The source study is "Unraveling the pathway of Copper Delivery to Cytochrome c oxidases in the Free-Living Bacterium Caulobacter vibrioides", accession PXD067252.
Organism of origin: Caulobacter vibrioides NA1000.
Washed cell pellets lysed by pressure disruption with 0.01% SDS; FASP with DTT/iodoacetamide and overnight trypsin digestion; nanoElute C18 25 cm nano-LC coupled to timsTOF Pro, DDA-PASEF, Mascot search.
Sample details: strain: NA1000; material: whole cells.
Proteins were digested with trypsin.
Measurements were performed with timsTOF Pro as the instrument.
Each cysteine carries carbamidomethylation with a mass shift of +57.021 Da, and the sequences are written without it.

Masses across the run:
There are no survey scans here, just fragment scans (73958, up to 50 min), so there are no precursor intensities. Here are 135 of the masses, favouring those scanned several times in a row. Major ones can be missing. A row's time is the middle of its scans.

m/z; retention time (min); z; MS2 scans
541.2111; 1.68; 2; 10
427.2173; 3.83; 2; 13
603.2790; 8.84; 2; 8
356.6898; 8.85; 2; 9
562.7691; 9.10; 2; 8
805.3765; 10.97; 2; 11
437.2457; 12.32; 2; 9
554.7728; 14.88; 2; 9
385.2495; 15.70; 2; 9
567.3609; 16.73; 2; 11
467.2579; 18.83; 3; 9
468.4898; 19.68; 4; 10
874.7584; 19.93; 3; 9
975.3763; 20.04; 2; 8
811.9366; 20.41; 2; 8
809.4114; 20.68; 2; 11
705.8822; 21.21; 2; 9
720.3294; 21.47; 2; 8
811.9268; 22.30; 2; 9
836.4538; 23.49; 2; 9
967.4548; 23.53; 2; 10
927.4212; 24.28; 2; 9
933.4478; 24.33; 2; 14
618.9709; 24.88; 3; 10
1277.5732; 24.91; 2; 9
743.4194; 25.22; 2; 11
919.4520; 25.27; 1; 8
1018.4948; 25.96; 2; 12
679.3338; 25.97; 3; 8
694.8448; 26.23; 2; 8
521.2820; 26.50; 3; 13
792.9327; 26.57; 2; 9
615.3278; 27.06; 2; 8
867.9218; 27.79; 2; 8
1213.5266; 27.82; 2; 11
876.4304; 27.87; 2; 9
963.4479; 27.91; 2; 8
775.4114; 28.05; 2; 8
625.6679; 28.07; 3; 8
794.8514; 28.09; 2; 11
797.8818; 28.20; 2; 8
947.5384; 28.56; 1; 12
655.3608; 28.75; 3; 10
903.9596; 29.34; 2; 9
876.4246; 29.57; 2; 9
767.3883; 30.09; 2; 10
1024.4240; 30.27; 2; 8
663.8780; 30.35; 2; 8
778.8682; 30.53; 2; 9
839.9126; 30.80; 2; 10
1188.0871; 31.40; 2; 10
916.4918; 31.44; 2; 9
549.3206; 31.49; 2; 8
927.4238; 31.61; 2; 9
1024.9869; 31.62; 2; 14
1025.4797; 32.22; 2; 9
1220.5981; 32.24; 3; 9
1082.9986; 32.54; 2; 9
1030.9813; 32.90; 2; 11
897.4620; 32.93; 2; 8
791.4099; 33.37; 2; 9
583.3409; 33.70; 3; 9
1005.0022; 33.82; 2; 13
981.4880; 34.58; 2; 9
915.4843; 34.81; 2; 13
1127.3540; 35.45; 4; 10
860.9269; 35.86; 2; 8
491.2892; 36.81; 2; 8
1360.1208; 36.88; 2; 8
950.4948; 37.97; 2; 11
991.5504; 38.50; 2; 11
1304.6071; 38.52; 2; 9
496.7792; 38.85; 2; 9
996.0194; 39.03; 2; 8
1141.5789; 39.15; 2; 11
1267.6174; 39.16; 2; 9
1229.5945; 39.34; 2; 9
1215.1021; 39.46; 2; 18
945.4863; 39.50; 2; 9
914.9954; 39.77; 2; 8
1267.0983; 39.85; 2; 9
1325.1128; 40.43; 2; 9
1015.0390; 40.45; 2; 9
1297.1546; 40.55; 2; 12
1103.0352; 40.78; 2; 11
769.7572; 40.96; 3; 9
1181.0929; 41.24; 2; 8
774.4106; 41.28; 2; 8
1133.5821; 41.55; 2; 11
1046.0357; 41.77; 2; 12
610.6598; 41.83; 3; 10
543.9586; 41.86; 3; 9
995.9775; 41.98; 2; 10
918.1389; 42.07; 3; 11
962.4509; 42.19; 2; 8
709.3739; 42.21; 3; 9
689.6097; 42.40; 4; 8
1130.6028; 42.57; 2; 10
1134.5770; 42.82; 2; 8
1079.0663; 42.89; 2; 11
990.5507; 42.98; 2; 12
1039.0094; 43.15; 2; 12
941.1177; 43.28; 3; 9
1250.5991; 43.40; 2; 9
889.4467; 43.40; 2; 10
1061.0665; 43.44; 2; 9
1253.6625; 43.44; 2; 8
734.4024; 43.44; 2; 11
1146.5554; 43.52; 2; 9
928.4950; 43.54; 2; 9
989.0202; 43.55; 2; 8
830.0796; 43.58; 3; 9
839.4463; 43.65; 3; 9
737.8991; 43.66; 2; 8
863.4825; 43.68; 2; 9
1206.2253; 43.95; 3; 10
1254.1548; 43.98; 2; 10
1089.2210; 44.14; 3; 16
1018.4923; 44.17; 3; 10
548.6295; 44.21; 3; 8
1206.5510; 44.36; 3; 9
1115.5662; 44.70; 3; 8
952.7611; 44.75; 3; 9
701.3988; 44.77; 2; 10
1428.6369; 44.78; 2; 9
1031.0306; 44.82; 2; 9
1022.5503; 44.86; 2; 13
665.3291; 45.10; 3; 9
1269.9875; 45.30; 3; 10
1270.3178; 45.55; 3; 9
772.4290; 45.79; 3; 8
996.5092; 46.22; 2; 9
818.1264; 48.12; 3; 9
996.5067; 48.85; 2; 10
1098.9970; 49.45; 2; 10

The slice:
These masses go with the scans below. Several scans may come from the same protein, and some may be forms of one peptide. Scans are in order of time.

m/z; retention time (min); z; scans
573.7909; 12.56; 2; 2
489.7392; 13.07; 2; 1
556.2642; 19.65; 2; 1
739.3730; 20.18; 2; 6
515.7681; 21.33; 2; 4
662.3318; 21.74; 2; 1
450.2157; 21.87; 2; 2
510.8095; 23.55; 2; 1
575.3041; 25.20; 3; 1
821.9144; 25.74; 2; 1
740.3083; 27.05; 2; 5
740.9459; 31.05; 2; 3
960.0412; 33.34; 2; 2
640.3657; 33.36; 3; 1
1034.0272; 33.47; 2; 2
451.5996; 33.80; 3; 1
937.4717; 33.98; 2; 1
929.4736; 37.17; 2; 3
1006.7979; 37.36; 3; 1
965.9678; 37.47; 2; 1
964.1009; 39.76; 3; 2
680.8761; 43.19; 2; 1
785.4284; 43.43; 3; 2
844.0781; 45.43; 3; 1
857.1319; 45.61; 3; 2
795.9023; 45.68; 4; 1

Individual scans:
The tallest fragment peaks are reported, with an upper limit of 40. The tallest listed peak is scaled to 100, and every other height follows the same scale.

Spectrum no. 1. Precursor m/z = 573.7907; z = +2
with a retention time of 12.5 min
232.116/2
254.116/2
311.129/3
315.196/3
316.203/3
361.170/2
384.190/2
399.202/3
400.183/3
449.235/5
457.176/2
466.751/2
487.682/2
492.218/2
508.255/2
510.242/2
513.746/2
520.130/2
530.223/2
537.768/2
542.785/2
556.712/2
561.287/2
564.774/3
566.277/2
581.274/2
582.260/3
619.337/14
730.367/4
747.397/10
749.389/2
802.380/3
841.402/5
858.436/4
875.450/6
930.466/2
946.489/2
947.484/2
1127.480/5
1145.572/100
Ion assignments: 449.235 = y4; 619.337 = y6 +AV; 747.397 = y7 +Q; 875.450 = y8 +Q; 946.489 = y9 +A; 400.183 = b4; 730.367 = y7-17; 858.436 = y8-17; 254.116 = b3-18; 581.274 = b6-18; 582.260 = b6-17
Candidate sequences:
  Q[+0.9840]AAQQAVSSQK | 95%

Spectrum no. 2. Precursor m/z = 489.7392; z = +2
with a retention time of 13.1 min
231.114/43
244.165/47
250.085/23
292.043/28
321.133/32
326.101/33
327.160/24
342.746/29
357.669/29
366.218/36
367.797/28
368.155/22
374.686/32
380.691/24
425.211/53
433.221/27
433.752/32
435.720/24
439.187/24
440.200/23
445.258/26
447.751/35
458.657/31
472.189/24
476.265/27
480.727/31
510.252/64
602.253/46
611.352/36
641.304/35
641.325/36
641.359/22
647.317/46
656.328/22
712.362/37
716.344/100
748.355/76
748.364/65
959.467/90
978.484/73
Ion assignments: 510.252 = y4; 647.317 = y5 +H; 748.364 = y6 +T; 374.686 = y6^2+; 231.114 = b2 +MV; 480.727 = parent-18^2+
Candidate sequences:
  MVTHEAYK | 45%

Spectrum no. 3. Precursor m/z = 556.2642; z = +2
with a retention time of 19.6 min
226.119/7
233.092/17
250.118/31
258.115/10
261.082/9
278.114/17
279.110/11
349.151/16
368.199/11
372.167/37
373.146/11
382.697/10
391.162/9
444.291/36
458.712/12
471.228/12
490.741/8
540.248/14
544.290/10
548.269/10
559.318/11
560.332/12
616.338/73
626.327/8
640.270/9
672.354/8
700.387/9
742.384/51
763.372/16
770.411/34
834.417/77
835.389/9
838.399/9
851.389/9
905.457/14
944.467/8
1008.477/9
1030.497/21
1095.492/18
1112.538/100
Ion assignments: 444.291 = y4; 559.318 = y5 +D; 616.338 = y6 +G; 763.372 = y7 +M[+15.9949]; 834.417 = y8 +A; 278.114 = b2 +NY; 349.151 = b3 +A; 770.411 = y8-64; 261.082 = b2-17; 250.118 = a2
Candidate sequences:
  NYAM[+15.9949]GDVVAR | 99%

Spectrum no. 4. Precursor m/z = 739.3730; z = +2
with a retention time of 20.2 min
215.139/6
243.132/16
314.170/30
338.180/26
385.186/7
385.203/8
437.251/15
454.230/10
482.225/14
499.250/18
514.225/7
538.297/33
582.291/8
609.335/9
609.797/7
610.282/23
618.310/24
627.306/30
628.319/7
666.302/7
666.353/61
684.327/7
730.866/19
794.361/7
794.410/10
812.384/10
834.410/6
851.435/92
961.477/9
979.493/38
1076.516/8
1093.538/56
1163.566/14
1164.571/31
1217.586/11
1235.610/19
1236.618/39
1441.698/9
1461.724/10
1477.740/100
Ion assignments: 338.180 = y2 +YR; 437.251 = y3 +V; 538.297 = y4 +T; 609.335 = y5 +A; 666.353 = y6 +G; 794.410 = y7 +Q; 851.435 = y8 +G; 979.493 = y9 +Q; 1093.538 = y10 +N; 1164.571 = y11 +A; 1235.610 = y12 +A; 618.310 = y12^2+; 243.132 = b2 +IE; 314.170 = b3 +A; 385.203 = b4 +A; 499.250 = b5 +N; 627.306 = b6 +Q; 684.327 = b7 +G; 812.384 = b8 +Q; 834.410 = y8-17; 961.477 = y9-18; 1076.516 = y10-17; 1217.586 = y12-18; 609.797 = y12-17^2+; 482.225 = b5-17; 610.282 = b6-17; 215.139 = a2; 730.866 = parent-17^2+; 1477.740 = parent
Candidate sequences:
  IEAANQGQGATVYR | 99%

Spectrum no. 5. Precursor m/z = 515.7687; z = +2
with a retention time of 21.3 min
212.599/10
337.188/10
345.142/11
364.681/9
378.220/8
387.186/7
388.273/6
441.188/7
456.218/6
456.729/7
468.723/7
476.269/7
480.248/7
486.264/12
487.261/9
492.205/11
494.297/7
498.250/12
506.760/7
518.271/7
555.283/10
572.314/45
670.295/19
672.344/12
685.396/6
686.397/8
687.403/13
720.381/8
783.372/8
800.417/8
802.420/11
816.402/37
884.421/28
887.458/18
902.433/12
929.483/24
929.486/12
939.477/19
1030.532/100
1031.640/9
Ion assignments: 816.402 = y6; 929.483 = y7 +L; 486.264 = b4; 672.344 = b5 +W; 884.421 = b7 +PD; 456.729 = y7-17^2+; 506.760 = parent-18^2+; 1030.532 = parent
Candidate sequences:
  TLDRWPDK | 99%

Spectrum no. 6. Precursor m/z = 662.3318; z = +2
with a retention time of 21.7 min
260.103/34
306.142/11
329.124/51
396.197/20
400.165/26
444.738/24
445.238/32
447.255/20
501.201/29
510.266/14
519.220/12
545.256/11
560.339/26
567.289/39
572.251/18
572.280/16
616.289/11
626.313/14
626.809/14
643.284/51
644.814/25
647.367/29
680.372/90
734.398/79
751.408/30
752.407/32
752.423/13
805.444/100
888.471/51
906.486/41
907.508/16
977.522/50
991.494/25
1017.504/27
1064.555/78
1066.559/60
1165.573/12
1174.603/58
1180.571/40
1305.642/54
Ion assignments: 447.255 = y4; 560.339 = y5 +L; 647.367 = y6 +S; 734.398 = y7 +S; 805.444 = y8 +A; 906.486 = y9 +T; 977.522 = y10 +A; 1064.555 = y11 +S; 260.103 = b2 +MQ; 519.220 = b5 +SAT; 888.471 = y9-18; 444.738 = y9-18^2+; 445.238 = y9-17^2+; 1174.603 = y12-18; 329.124 = b3-18; 400.165 = b4-18; 572.251 = b6-18
Candidate sequences:
  MQSATASSLNSVK | 99%
Looks chimeric with: AAYEHAIATGYR, charge 2, m/z 661.83; its peaks: 306.142 = b3; 567.289 = y5; 643.284 = b6; 680.372 = y6; 751.408 = y7; 1017.504 = y9; 1180.571 = y10

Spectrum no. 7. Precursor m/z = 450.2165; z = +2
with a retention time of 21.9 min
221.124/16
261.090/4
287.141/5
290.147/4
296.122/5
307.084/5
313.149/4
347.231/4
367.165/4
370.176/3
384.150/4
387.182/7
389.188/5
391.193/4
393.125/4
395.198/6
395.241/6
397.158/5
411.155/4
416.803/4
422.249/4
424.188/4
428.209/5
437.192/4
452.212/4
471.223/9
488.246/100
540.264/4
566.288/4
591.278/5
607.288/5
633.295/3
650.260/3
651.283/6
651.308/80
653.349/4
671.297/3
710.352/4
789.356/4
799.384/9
Ion assignments: 290.147 = y2 +DR; 391.193 = y3 +T; 488.246 = y4 +P; 651.308 = y5 +Y; 471.223 = y4-17; 633.295 = y5-18; 221.124 = a2
Candidate sequences:
  TFYPTDR | 98%

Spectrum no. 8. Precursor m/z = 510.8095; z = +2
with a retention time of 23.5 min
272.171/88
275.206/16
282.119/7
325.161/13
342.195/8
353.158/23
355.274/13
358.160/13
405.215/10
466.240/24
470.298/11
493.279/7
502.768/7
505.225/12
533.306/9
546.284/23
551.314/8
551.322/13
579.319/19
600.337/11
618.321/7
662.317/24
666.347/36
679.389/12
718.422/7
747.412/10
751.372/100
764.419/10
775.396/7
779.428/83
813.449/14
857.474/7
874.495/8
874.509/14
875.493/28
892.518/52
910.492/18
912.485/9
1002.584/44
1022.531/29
Ion assignments: 275.206 = y2 +KK; 551.322 = y4 +EF; 666.347 = y5 +D; 779.428 = y6 +L; 892.518 = y7 +L; 355.274 = b3 +KLL; 470.298 = b4 +D; 874.509 = b7 +EFK; 533.306 = y4-18; 325.161 = y5-17^2+; 875.493 = y7-17; 857.474 = b7-17; 358.160 = int. LDE; 405.215 = int. EFK
Candidate sequences:
  KLLDEFKK | 99%

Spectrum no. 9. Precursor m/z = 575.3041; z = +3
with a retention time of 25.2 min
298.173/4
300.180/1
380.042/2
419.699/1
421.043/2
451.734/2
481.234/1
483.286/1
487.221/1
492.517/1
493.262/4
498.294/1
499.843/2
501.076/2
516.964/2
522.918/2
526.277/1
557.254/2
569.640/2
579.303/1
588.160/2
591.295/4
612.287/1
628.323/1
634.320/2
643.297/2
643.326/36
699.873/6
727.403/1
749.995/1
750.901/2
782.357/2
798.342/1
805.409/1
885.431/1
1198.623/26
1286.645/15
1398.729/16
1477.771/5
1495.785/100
Ion assignments: 451.734 = y7^2+; 1198.623 = y10 +PAQ; 643.326 = y11^2+ +S; 1398.729 = y12 +L; 699.873 = y12^2+; 1495.785 = y13 +P; 526.277 = b5; 885.431 = y7-17; 591.295 = y10-17^2+; 634.320 = y11-18^2+; 1477.771 = y13-18; 805.409 = b8-17; 298.173 = a3; 498.294 = a5; 569.640 = parent-17^3+
Candidate sequences:
  VEPLSPAQREEEIAR | 90%

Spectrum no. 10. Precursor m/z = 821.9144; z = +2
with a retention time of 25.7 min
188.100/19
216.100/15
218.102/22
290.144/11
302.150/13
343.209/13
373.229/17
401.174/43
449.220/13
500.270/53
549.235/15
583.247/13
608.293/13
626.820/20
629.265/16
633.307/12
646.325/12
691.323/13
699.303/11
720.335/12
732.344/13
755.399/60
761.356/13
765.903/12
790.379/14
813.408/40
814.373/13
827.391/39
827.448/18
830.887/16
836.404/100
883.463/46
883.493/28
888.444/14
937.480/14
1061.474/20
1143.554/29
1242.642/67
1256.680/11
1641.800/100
Ion assignments: 755.399 = y7; 883.463 = y9 +GA; 1242.642 = y12 +PYV; 216.100 = b2 +NT; 401.174 = b4 +GQ; 1143.554 = b12; 188.100 = a2; 813.408 = parent-17^2+
Candidate sequences:
  NTGQPYVGAGPTPVER | 90%

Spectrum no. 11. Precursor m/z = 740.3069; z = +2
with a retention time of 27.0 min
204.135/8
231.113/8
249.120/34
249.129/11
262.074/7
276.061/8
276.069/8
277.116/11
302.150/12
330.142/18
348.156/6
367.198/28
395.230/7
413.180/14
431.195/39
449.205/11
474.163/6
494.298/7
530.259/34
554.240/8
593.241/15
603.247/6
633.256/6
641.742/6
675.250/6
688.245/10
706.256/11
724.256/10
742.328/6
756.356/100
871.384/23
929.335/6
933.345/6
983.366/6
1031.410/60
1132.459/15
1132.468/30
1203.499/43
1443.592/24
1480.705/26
Ion assignments: 204.135 = y2 +GK; 367.198 = y3 +Y; 530.259 = y4 +Y; 756.356 = y6 +PE; 871.384 = y7 +D; 1031.410 = y8 +C; 1132.459 = y9 +T; 1203.499 = y10 +A; 277.116 = b2 +EF; 348.156 = b3 +A; 449.205 = b4 +T; 724.256 = b6 +CD; 593.241 = y10-18^2+; 330.142 = b3-18; 431.195 = b4-18; 706.256 = b6-18; 249.120 = a2; 474.163 = int. TCDP
Candidate sequences:
  EFATCDPEYYGK | 99%

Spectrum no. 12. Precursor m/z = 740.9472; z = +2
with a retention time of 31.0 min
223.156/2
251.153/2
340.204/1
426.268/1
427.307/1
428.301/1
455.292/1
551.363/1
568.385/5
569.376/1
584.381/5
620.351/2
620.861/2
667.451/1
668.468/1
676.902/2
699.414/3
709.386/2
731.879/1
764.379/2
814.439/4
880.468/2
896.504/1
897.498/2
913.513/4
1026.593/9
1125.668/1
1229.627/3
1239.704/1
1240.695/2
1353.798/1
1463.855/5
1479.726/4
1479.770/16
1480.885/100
Ion assignments: 584.381 = y5; 699.414 = y6 +D; 814.439 = y7 +D; 913.513 = y8 +V; 1026.593 = y9 +L; 1125.668 = y10 +V; 1239.704 = y11 +N; 620.351 = y11^2+; 676.902 = y12^2+ +L; 455.292 = b4; 568.385 = b5 +L; 667.451 = b6 +V; 897.498 = b8 +DD; 551.363 = b5-17; 880.468 = b8-17; 1480.885 = parent; 426.268 = int. NVLV
Candidate sequences:
  KLNVLVDDLPAKR | 99%

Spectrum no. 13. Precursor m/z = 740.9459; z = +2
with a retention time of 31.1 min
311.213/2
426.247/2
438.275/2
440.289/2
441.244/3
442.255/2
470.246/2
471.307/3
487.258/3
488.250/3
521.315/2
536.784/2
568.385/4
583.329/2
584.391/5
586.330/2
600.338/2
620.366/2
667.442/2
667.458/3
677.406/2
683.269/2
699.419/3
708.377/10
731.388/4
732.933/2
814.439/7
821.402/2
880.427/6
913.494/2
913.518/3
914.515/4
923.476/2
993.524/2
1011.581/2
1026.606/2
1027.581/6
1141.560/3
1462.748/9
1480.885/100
Same precursor as scan 12 and at about the same time. The peaks in common include scan 12's b5, b6, y5, y6, y7, y8, y9 and y11^2+.
Ion assignments: 471.307 = y4; 584.391 = y5 +L; 699.419 = y6 +D; 814.439 = y7 +D; 913.518 = y8 +V; 1026.606 = y9 +L; 620.366 = y11^2+ +NV; 568.385 = b5; 667.458 = b6 +V; 438.275 = b4-17; 1480.885 = parent
Candidate sequences:
  KLNVLVDDLPAKR | 90%

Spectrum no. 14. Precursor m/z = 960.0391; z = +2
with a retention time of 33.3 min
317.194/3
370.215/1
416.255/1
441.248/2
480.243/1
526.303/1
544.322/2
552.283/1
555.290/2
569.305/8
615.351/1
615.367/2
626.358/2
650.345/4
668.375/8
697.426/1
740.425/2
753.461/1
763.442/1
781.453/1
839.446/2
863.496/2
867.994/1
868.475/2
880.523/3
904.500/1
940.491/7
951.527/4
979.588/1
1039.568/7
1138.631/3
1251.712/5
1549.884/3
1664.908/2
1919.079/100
Ion assignments: 317.194 = y3 +AAR; 416.255 = y4 +V; 544.322 = y5 +Q; 615.351 = y6 +A; 839.446 = y8 +HS; 940.491 = y9 +T; 1039.568 = y10 +V; 1138.631 = y11 +V; 1251.712 = y12 +L; 626.358 = y12^2+; 1549.884 = y15 +AQV; 867.994 = y17^2+ +AN; 370.215 = b4; 441.248 = b5 +A; 569.305 = b6 +Q; 668.375 = b7 +V; 781.453 = b8 +L; 880.523 = b9 +V; 979.588 = b10 +V; 552.283 = b6-17; 763.442 = b8-18; 863.496 = b9-17; 753.461 = a8; 951.527 = parent-17^2+; 1919.079 = parent
Candidate sequences:
  LAANAQVLVVTHSAQVAAR | 99%

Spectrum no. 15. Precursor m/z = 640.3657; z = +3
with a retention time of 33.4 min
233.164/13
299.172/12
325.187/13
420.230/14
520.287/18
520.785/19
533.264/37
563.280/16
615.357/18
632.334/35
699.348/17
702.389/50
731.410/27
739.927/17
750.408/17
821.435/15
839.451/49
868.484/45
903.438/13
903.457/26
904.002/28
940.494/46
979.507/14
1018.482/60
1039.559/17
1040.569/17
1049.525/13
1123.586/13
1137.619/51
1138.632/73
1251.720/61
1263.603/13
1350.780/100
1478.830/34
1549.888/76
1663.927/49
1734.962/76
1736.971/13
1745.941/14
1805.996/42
Same neutral mass as scan 14, at another charge and at about the same time. The peaks in common include that scan's y6, y8, y9, y10, y11, y12 and y15.
Ion assignments: 615.357 = y6; 702.389 = y7 +S; 839.451 = y8 +H; 420.230 = y8^2+; 940.494 = y9 +T; 1039.559 = y10 +V; 520.287 = y10^2+; 1138.632 = y11 +V; 1251.720 = y12 +L; 1350.780 = y13 +V; 1478.830 = y14 +Q; 739.927 = y14^2+; 1549.888 = y15 +A; 1663.927 = y16 +N; 1734.962 = y17 +A; 1805.996 = y18 +A; 821.435 = y8-18; 731.410 = y14-17^2+; 299.172 = int. AQV; 520.785 = y10^2+ iso1; 1040.569 = y10 iso1
Candidate sequences:
  LAANAQVLVVTHSAQVAAR | 99%
Looks chimeric with: LFDGDVVAEASR, charge 2, m/z 639.82; its peaks: 533.264 = y5; 632.334 = y6; 903.457 = y9; 1018.482 = y10

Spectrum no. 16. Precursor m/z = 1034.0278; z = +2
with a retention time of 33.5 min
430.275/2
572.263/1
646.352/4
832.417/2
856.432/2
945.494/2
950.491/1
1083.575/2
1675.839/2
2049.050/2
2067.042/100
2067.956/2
Ion assignments: 430.275 = y4; 646.352 = y6 +TD; 832.417 = y8 +AD; 945.494 = y9 +L; 572.263 = b6; 2067.042 = parent
Candidate sequences:
  AVGESQAITQHLADTDALAR | 90%

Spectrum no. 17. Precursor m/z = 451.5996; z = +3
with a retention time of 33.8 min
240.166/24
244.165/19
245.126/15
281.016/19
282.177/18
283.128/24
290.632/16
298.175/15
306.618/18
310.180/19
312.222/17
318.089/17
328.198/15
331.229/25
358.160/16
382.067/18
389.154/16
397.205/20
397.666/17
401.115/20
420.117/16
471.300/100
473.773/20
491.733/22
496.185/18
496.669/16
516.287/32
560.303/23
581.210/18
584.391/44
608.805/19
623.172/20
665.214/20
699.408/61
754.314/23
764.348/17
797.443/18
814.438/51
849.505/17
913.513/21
Against scan 13, this peptide measures about 128.10 Da lighter. Recurring here: scan 13's y4, y5, y6, y7 and y8.
Ion assignments: 471.300 = y4; 584.391 = y5 +L; 699.408 = y6 +D; 814.438 = y7 +D; 913.513 = y8 +V; 310.180 = b3-17; 282.177 = int. LPA; 397.205 = int. DLPA
Candidate sequences:
  LNVLVDDLPAKR | 90%

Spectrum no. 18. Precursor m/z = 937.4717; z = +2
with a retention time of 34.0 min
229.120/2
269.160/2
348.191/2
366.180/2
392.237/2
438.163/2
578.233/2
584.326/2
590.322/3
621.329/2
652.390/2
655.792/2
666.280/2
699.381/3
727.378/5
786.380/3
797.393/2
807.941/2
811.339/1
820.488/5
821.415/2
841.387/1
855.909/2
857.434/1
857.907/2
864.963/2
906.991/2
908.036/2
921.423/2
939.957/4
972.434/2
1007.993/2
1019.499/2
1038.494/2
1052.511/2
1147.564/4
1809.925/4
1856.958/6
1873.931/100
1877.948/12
Ion assignments: 1147.564 = y10; 348.191 = b3 +AYL; 590.322 = b5 +LE; 727.378 = b6 +H; 855.909 = b15-17^2+; 699.381 = a6; 1873.931 = parent
Candidate sequences:
  AYLLEHPEVLM[+15.9949]EASQK | 60%

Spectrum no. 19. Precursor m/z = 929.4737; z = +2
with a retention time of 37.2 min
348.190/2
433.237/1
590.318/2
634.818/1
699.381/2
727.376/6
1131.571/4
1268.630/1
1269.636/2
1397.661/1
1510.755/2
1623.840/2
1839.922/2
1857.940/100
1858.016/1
Ion assignments: 433.237 = y4; 1131.571 = y10; 1268.630 = y11 +H; 634.818 = y11^2+; 1397.661 = y12 +E; 1510.755 = y13 +L; 1623.840 = y14 +L; 348.190 = b3 +AYL; 590.318 = b5 +LE; 727.376 = b6 +H; 699.381 = a6; 1857.940 = parent
Candidate sequences:
  AYLLEHPEVLMEASQK | 90%

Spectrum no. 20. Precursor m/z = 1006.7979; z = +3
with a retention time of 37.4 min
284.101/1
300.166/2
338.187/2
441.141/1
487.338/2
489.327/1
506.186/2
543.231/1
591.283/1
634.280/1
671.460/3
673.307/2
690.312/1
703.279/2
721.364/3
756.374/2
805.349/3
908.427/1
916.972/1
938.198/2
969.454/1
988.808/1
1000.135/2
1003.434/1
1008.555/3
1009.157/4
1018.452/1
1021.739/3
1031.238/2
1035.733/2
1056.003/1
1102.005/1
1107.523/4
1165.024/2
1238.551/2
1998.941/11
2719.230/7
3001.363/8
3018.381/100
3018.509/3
Ion assignments: 487.338 = y4; 671.460 = y6 +AL; 756.374 = y14^2+; 1998.941 = y19; 1107.523 = y21^2+ +SQ; 1165.024 = y22^2+ +D; 1238.551 = y23^2+ +F; 2719.230 = y25 +NE; 300.166 = b2 +LW; 690.312 = b5 +NEF; 805.349 = b6 +D; 673.307 = b5-17; 1003.434 = b8-17; 3018.381 = parent; 506.186 = int. NEFD
Candidate sequences:
  LWNEFDSQPAGDFAHDDSDEAALALRK | 90%

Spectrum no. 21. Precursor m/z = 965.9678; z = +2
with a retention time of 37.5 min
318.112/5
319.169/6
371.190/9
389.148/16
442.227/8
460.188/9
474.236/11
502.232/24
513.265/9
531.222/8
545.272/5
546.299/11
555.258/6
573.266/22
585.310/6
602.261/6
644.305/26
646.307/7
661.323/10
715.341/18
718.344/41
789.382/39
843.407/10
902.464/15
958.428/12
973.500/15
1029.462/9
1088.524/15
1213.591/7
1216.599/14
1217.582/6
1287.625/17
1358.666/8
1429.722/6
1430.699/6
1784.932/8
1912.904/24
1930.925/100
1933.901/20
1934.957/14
Ion assignments: 319.169 = y3 +SGR; 546.299 = y5 +NL; 661.323 = y6 +D; 718.344 = y7 +G; 789.382 = y8 +A; 902.464 = y9 +L; 973.500 = y10 +A; 1088.524 = y11 +D; 1216.599 = y12 +Q; 1287.625 = y13 +A; 1358.666 = y14 +A; 389.148 = b4; 502.232 = b5 +I; 573.266 = b6 +A; 644.305 = b7 +A; 715.341 = b8 +A; 843.407 = b9 +Q; 958.428 = b10 +D; 1029.462 = b11 +A; 1213.591 = b13 +LA; 555.258 = b6-18; 474.236 = a5; 545.272 = a6; 1930.925 = parent; 318.112 = int. MAD; 371.190 = int. ADIA
Candidate sequences:
  AMADIAAAQDALAGDNLSGR | 99%

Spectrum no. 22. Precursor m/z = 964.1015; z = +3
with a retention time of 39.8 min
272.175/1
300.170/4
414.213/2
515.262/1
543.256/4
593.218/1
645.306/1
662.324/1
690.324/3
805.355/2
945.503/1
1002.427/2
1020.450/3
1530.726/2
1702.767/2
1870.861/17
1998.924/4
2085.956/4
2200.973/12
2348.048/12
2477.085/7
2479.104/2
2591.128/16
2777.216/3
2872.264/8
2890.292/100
Relative to scan 20, the neutral mass is about 128.09 Da lighter. Recurring here: scan 20's b2, b5 and b6. Shifted by that mass: that scan's y19 to 1870.861 (y18 here), y25 to 2591.128 (y24 here).
Ion assignments: 945.503 = y9; 1530.726 = y14; 1702.767 = y16 +GD; 1870.861 = y18 +PA; 1998.924 = y19 +Q; 2085.956 = y20 +S; 2200.973 = y21 +D; 2348.048 = y22 +F; 2477.085 = y23 +E; 2591.128 = y24 +N; 2777.216 = y25 +W; 300.170 = b2 +LW; 414.213 = b3 +N; 543.256 = b4 +E; 690.324 = b5 +F; 805.355 = b6 +D; 1020.450 = b8 +SQ; 1002.427 = b8-18; 272.175 = a2; 515.262 = a4; 2890.292 = parent
Candidate sequences:
  LWNEFDSQPAGDFAHDDSDEAALALR | 90%

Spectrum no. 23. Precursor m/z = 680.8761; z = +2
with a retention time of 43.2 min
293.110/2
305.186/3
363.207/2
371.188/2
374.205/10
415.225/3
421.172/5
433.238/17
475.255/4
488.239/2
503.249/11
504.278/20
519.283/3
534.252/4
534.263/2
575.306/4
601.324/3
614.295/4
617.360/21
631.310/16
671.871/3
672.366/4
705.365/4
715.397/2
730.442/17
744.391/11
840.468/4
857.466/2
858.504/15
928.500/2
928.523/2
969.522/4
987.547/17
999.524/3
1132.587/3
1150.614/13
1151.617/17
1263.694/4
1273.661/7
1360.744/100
Ion assignments: 504.278 = y4; 617.360 = y5 +L; 744.391 = b7; 857.466 = b8 +L; 928.500 = y8-17; 671.871 = parent-18^2+; 672.366 = parent-17^2+; 1360.744 = parent
Candidate sequences:
  ESAKLQSLQTKQ | 60%

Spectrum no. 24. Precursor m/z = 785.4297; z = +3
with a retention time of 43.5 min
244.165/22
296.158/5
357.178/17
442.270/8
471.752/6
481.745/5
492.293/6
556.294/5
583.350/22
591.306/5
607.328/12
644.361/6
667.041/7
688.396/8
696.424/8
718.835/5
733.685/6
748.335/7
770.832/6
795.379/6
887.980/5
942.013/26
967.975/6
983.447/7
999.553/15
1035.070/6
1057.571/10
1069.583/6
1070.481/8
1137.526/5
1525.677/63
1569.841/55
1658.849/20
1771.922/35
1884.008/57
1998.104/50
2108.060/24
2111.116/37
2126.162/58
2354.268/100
Ion assignments: 244.165 = y2 +PK; 1658.849 = y15; 1771.922 = y16 +L; 1998.104 = y18 +LL; 999.553 = y18^2+; 1035.070 = y19^2+ +A; 2126.162 = y20 +G; 357.178 = b4; 583.350 = b6 +LL; 696.424 = b7 +L; 942.013 = b18^2+; 2111.116 = b20 +LD; 2354.268 = parent
Candidate sequences:
  DLGALLLEVHGQHETVGLLDPK | 90%

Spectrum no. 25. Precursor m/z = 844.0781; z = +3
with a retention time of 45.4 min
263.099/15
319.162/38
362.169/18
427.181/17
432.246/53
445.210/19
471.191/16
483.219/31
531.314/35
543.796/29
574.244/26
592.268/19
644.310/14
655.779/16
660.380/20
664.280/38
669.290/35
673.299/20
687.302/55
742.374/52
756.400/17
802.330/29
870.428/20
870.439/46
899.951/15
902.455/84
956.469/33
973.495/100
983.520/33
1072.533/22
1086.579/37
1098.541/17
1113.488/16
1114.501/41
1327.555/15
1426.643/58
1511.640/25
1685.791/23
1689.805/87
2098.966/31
Ion assignments: 319.162 = y3 +DGK; 432.246 = y4 +I; 531.314 = y5 +V; 902.455 = y8 +NEQ; 973.495 = y9 +A; 1086.579 = y10 +L; 543.796 = y10^2+; 1072.533 = y19^2+; 687.302 = b6; 802.330 = b7 +D; 1113.488 = b10 +PVD; 2098.966 = b19; 956.469 = y9-17; 483.219 = b5-18; 669.290 = b6-18; 1327.555 = b12-18; 1426.643 = b13-18; 427.181 = int. DPVD
Candidate sequences:
  EASVNWDPVDMTVLANEQVIDGK | 90%

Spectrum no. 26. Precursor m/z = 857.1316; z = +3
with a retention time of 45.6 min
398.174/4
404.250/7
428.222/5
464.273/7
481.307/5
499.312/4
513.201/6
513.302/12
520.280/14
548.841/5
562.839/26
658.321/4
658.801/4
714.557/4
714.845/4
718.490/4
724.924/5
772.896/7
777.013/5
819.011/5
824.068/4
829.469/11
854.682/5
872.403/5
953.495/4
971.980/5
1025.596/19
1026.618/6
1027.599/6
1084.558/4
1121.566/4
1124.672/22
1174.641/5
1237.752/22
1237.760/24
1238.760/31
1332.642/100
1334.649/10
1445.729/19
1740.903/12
Ion assignments: 404.250 = y4; 1121.566 = y11; 1332.642 = y13 +PN; 1445.729 = y14 +L; 772.896 = y15^2+ +V; 1740.903 = y17 +PV; 520.280 = b4; 829.469 = b7 +PVL; 1025.596 = b9 +PV; 513.302 = b9^2+; 1124.672 = b10 +V; 562.839 = b10^2+; 1237.752 = b11 +L; 724.924 = b13^2+ +PN; 658.321 = y13-17^2+; 714.845 = y14-17^2+; 1174.641 = b22-18^2+; 1238.760 = b11 iso1
Candidate sequences:
  KYDLPVLPVVLPNGEDPATFTVGK | 90%

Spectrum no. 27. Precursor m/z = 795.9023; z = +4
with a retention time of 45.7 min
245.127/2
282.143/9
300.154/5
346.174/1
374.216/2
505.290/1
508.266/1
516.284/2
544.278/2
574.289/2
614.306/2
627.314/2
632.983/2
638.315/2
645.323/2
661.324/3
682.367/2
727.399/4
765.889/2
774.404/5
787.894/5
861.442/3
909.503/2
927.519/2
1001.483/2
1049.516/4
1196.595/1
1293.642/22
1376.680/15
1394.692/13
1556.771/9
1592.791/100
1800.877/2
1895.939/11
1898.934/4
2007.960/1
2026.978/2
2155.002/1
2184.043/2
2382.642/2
Ion assignments: 632.983 = y17^3+; 2155.002 = y19 +EE; 614.306 = b6; 727.399 = b7 +L; 927.519 = b9 +LS; 2007.960 = y18-18; 909.503 = b9-18; 505.290 = b10-17^2+; 682.367 = b13-18^2+
Candidate sequences:
  ALKDEGLLSVEEPFAGLFTQGMVTHEAYK | 60%

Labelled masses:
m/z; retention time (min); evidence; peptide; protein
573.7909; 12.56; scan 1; Q[+0.9840]AAQQAVSSQK; Outer membrane protein (A0A0H3C8M2)
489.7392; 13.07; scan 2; MVTHEAYK (only a guess); leuS, if the peptide is right
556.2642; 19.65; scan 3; NYAM[+15.9949]GDVVAR; leuS
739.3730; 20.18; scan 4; IEAANQGQGATVYR; leuS
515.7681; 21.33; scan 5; TLDRWPDK; leuS
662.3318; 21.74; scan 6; MQSATASSLNSVK; fljL
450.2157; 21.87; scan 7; TFYPTDR; NYN domain protein (A0A0H3C8E5)
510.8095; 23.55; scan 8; KLLDEFKK; NYN domain protein (A0A0H3C8E5)
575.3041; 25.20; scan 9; VEPLSPAQREEEIAR; DNA repair protein RecN (A0A0H3C835)
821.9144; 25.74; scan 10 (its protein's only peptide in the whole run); NTGQPYVGAGPTPVER; TonB-dependent receptor (A0A0H3C7M0) (rests on one peptide)
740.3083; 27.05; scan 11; EFATCDPEYYGK; leuS
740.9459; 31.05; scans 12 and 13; KLNVLVDDLPAKR; DNA repair protein RecN (A0A0H3C835)
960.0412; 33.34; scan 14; LAANAQVLVVTHSAQVAAR; DNA repair protein RecN (A0A0H3C835)
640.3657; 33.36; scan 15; LAANAQVLVVTHSAQVAAR; DNA repair protein RecN (A0A0H3C835)
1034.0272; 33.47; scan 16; AVGESQAITQHLADTDALAR; Outer membrane protein (A0A0H3C8M2)
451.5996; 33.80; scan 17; LNVLVDDLPAKR; DNA repair protein RecN (A0A0H3C835)
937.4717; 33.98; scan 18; AYLLEHPEVLM[+15.9949]EASQK (uncertain); Outer membrane protein (A0A0H3C8M2), if the peptide is right
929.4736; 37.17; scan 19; AYLLEHPEVLMEASQK; Outer membrane protein (A0A0H3C8M2)
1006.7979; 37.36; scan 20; LWNEFDSQPAGDFAHDDSDEAALALRK; leuS
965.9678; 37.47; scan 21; AMADIAAAQDALAGDNLSGR; DNA repair protein RecN (A0A0H3C835)
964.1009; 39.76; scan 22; LWNEFDSQPAGDFAHDDSDEAALALR; leuS
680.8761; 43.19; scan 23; ESAKLQSLQTKQ (uncertain); fljL (or a close relative), if the peptide is right
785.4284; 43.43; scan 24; DLGALLLEVHGQHETVGLLDPK; DNA repair protein RecN (A0A0H3C835)
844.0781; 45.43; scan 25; EASVNWDPVDMTVLANEQVIDGK; leuS
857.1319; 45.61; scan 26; KYDLPVLPVVLPNGEDPATFTVGK; leuS
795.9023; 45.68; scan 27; ALKDEGLLSVEEPFAGLFTQGMVTHEAYK (uncertain); leuS, if the peptide is right

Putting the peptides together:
- Scans 1, 16 and 19: 3 peptides of Outer membrane protein (CCNA_01956, A0A0H3C8M2). These scans cover residues 39-54, 59-69 and 187-206 of its 246 residues. Scan 18 may belong here too.
- Scans 3, 4, 5, 11, 20, 22, 25 and 26: 8 peptides of Leucine--tRNA ligase (leuS, B8GW27). These scans cover residues 55-64, 124-135, 153-175, 208-215, 357-380, 411-424 and 677-703 of its 861 residues. Scans 2 and 27 may belong here too.
- Scans 7 and 8: 2 peptides of NYN domain protein (CCNA_01619, A0A0H3C8E5). These scans cover residues 2-8 and 33-40 of its 198 residues.
- Scans 9, 12, 13, 14, 15, 17, 21 and 24: 6 peptides of DNA repair protein RecN (CCNA_02062, A0A0H3C835). These scans cover residues 122-143, 224-243, 324-336, 493-511 and 531-545 of its 568 residues.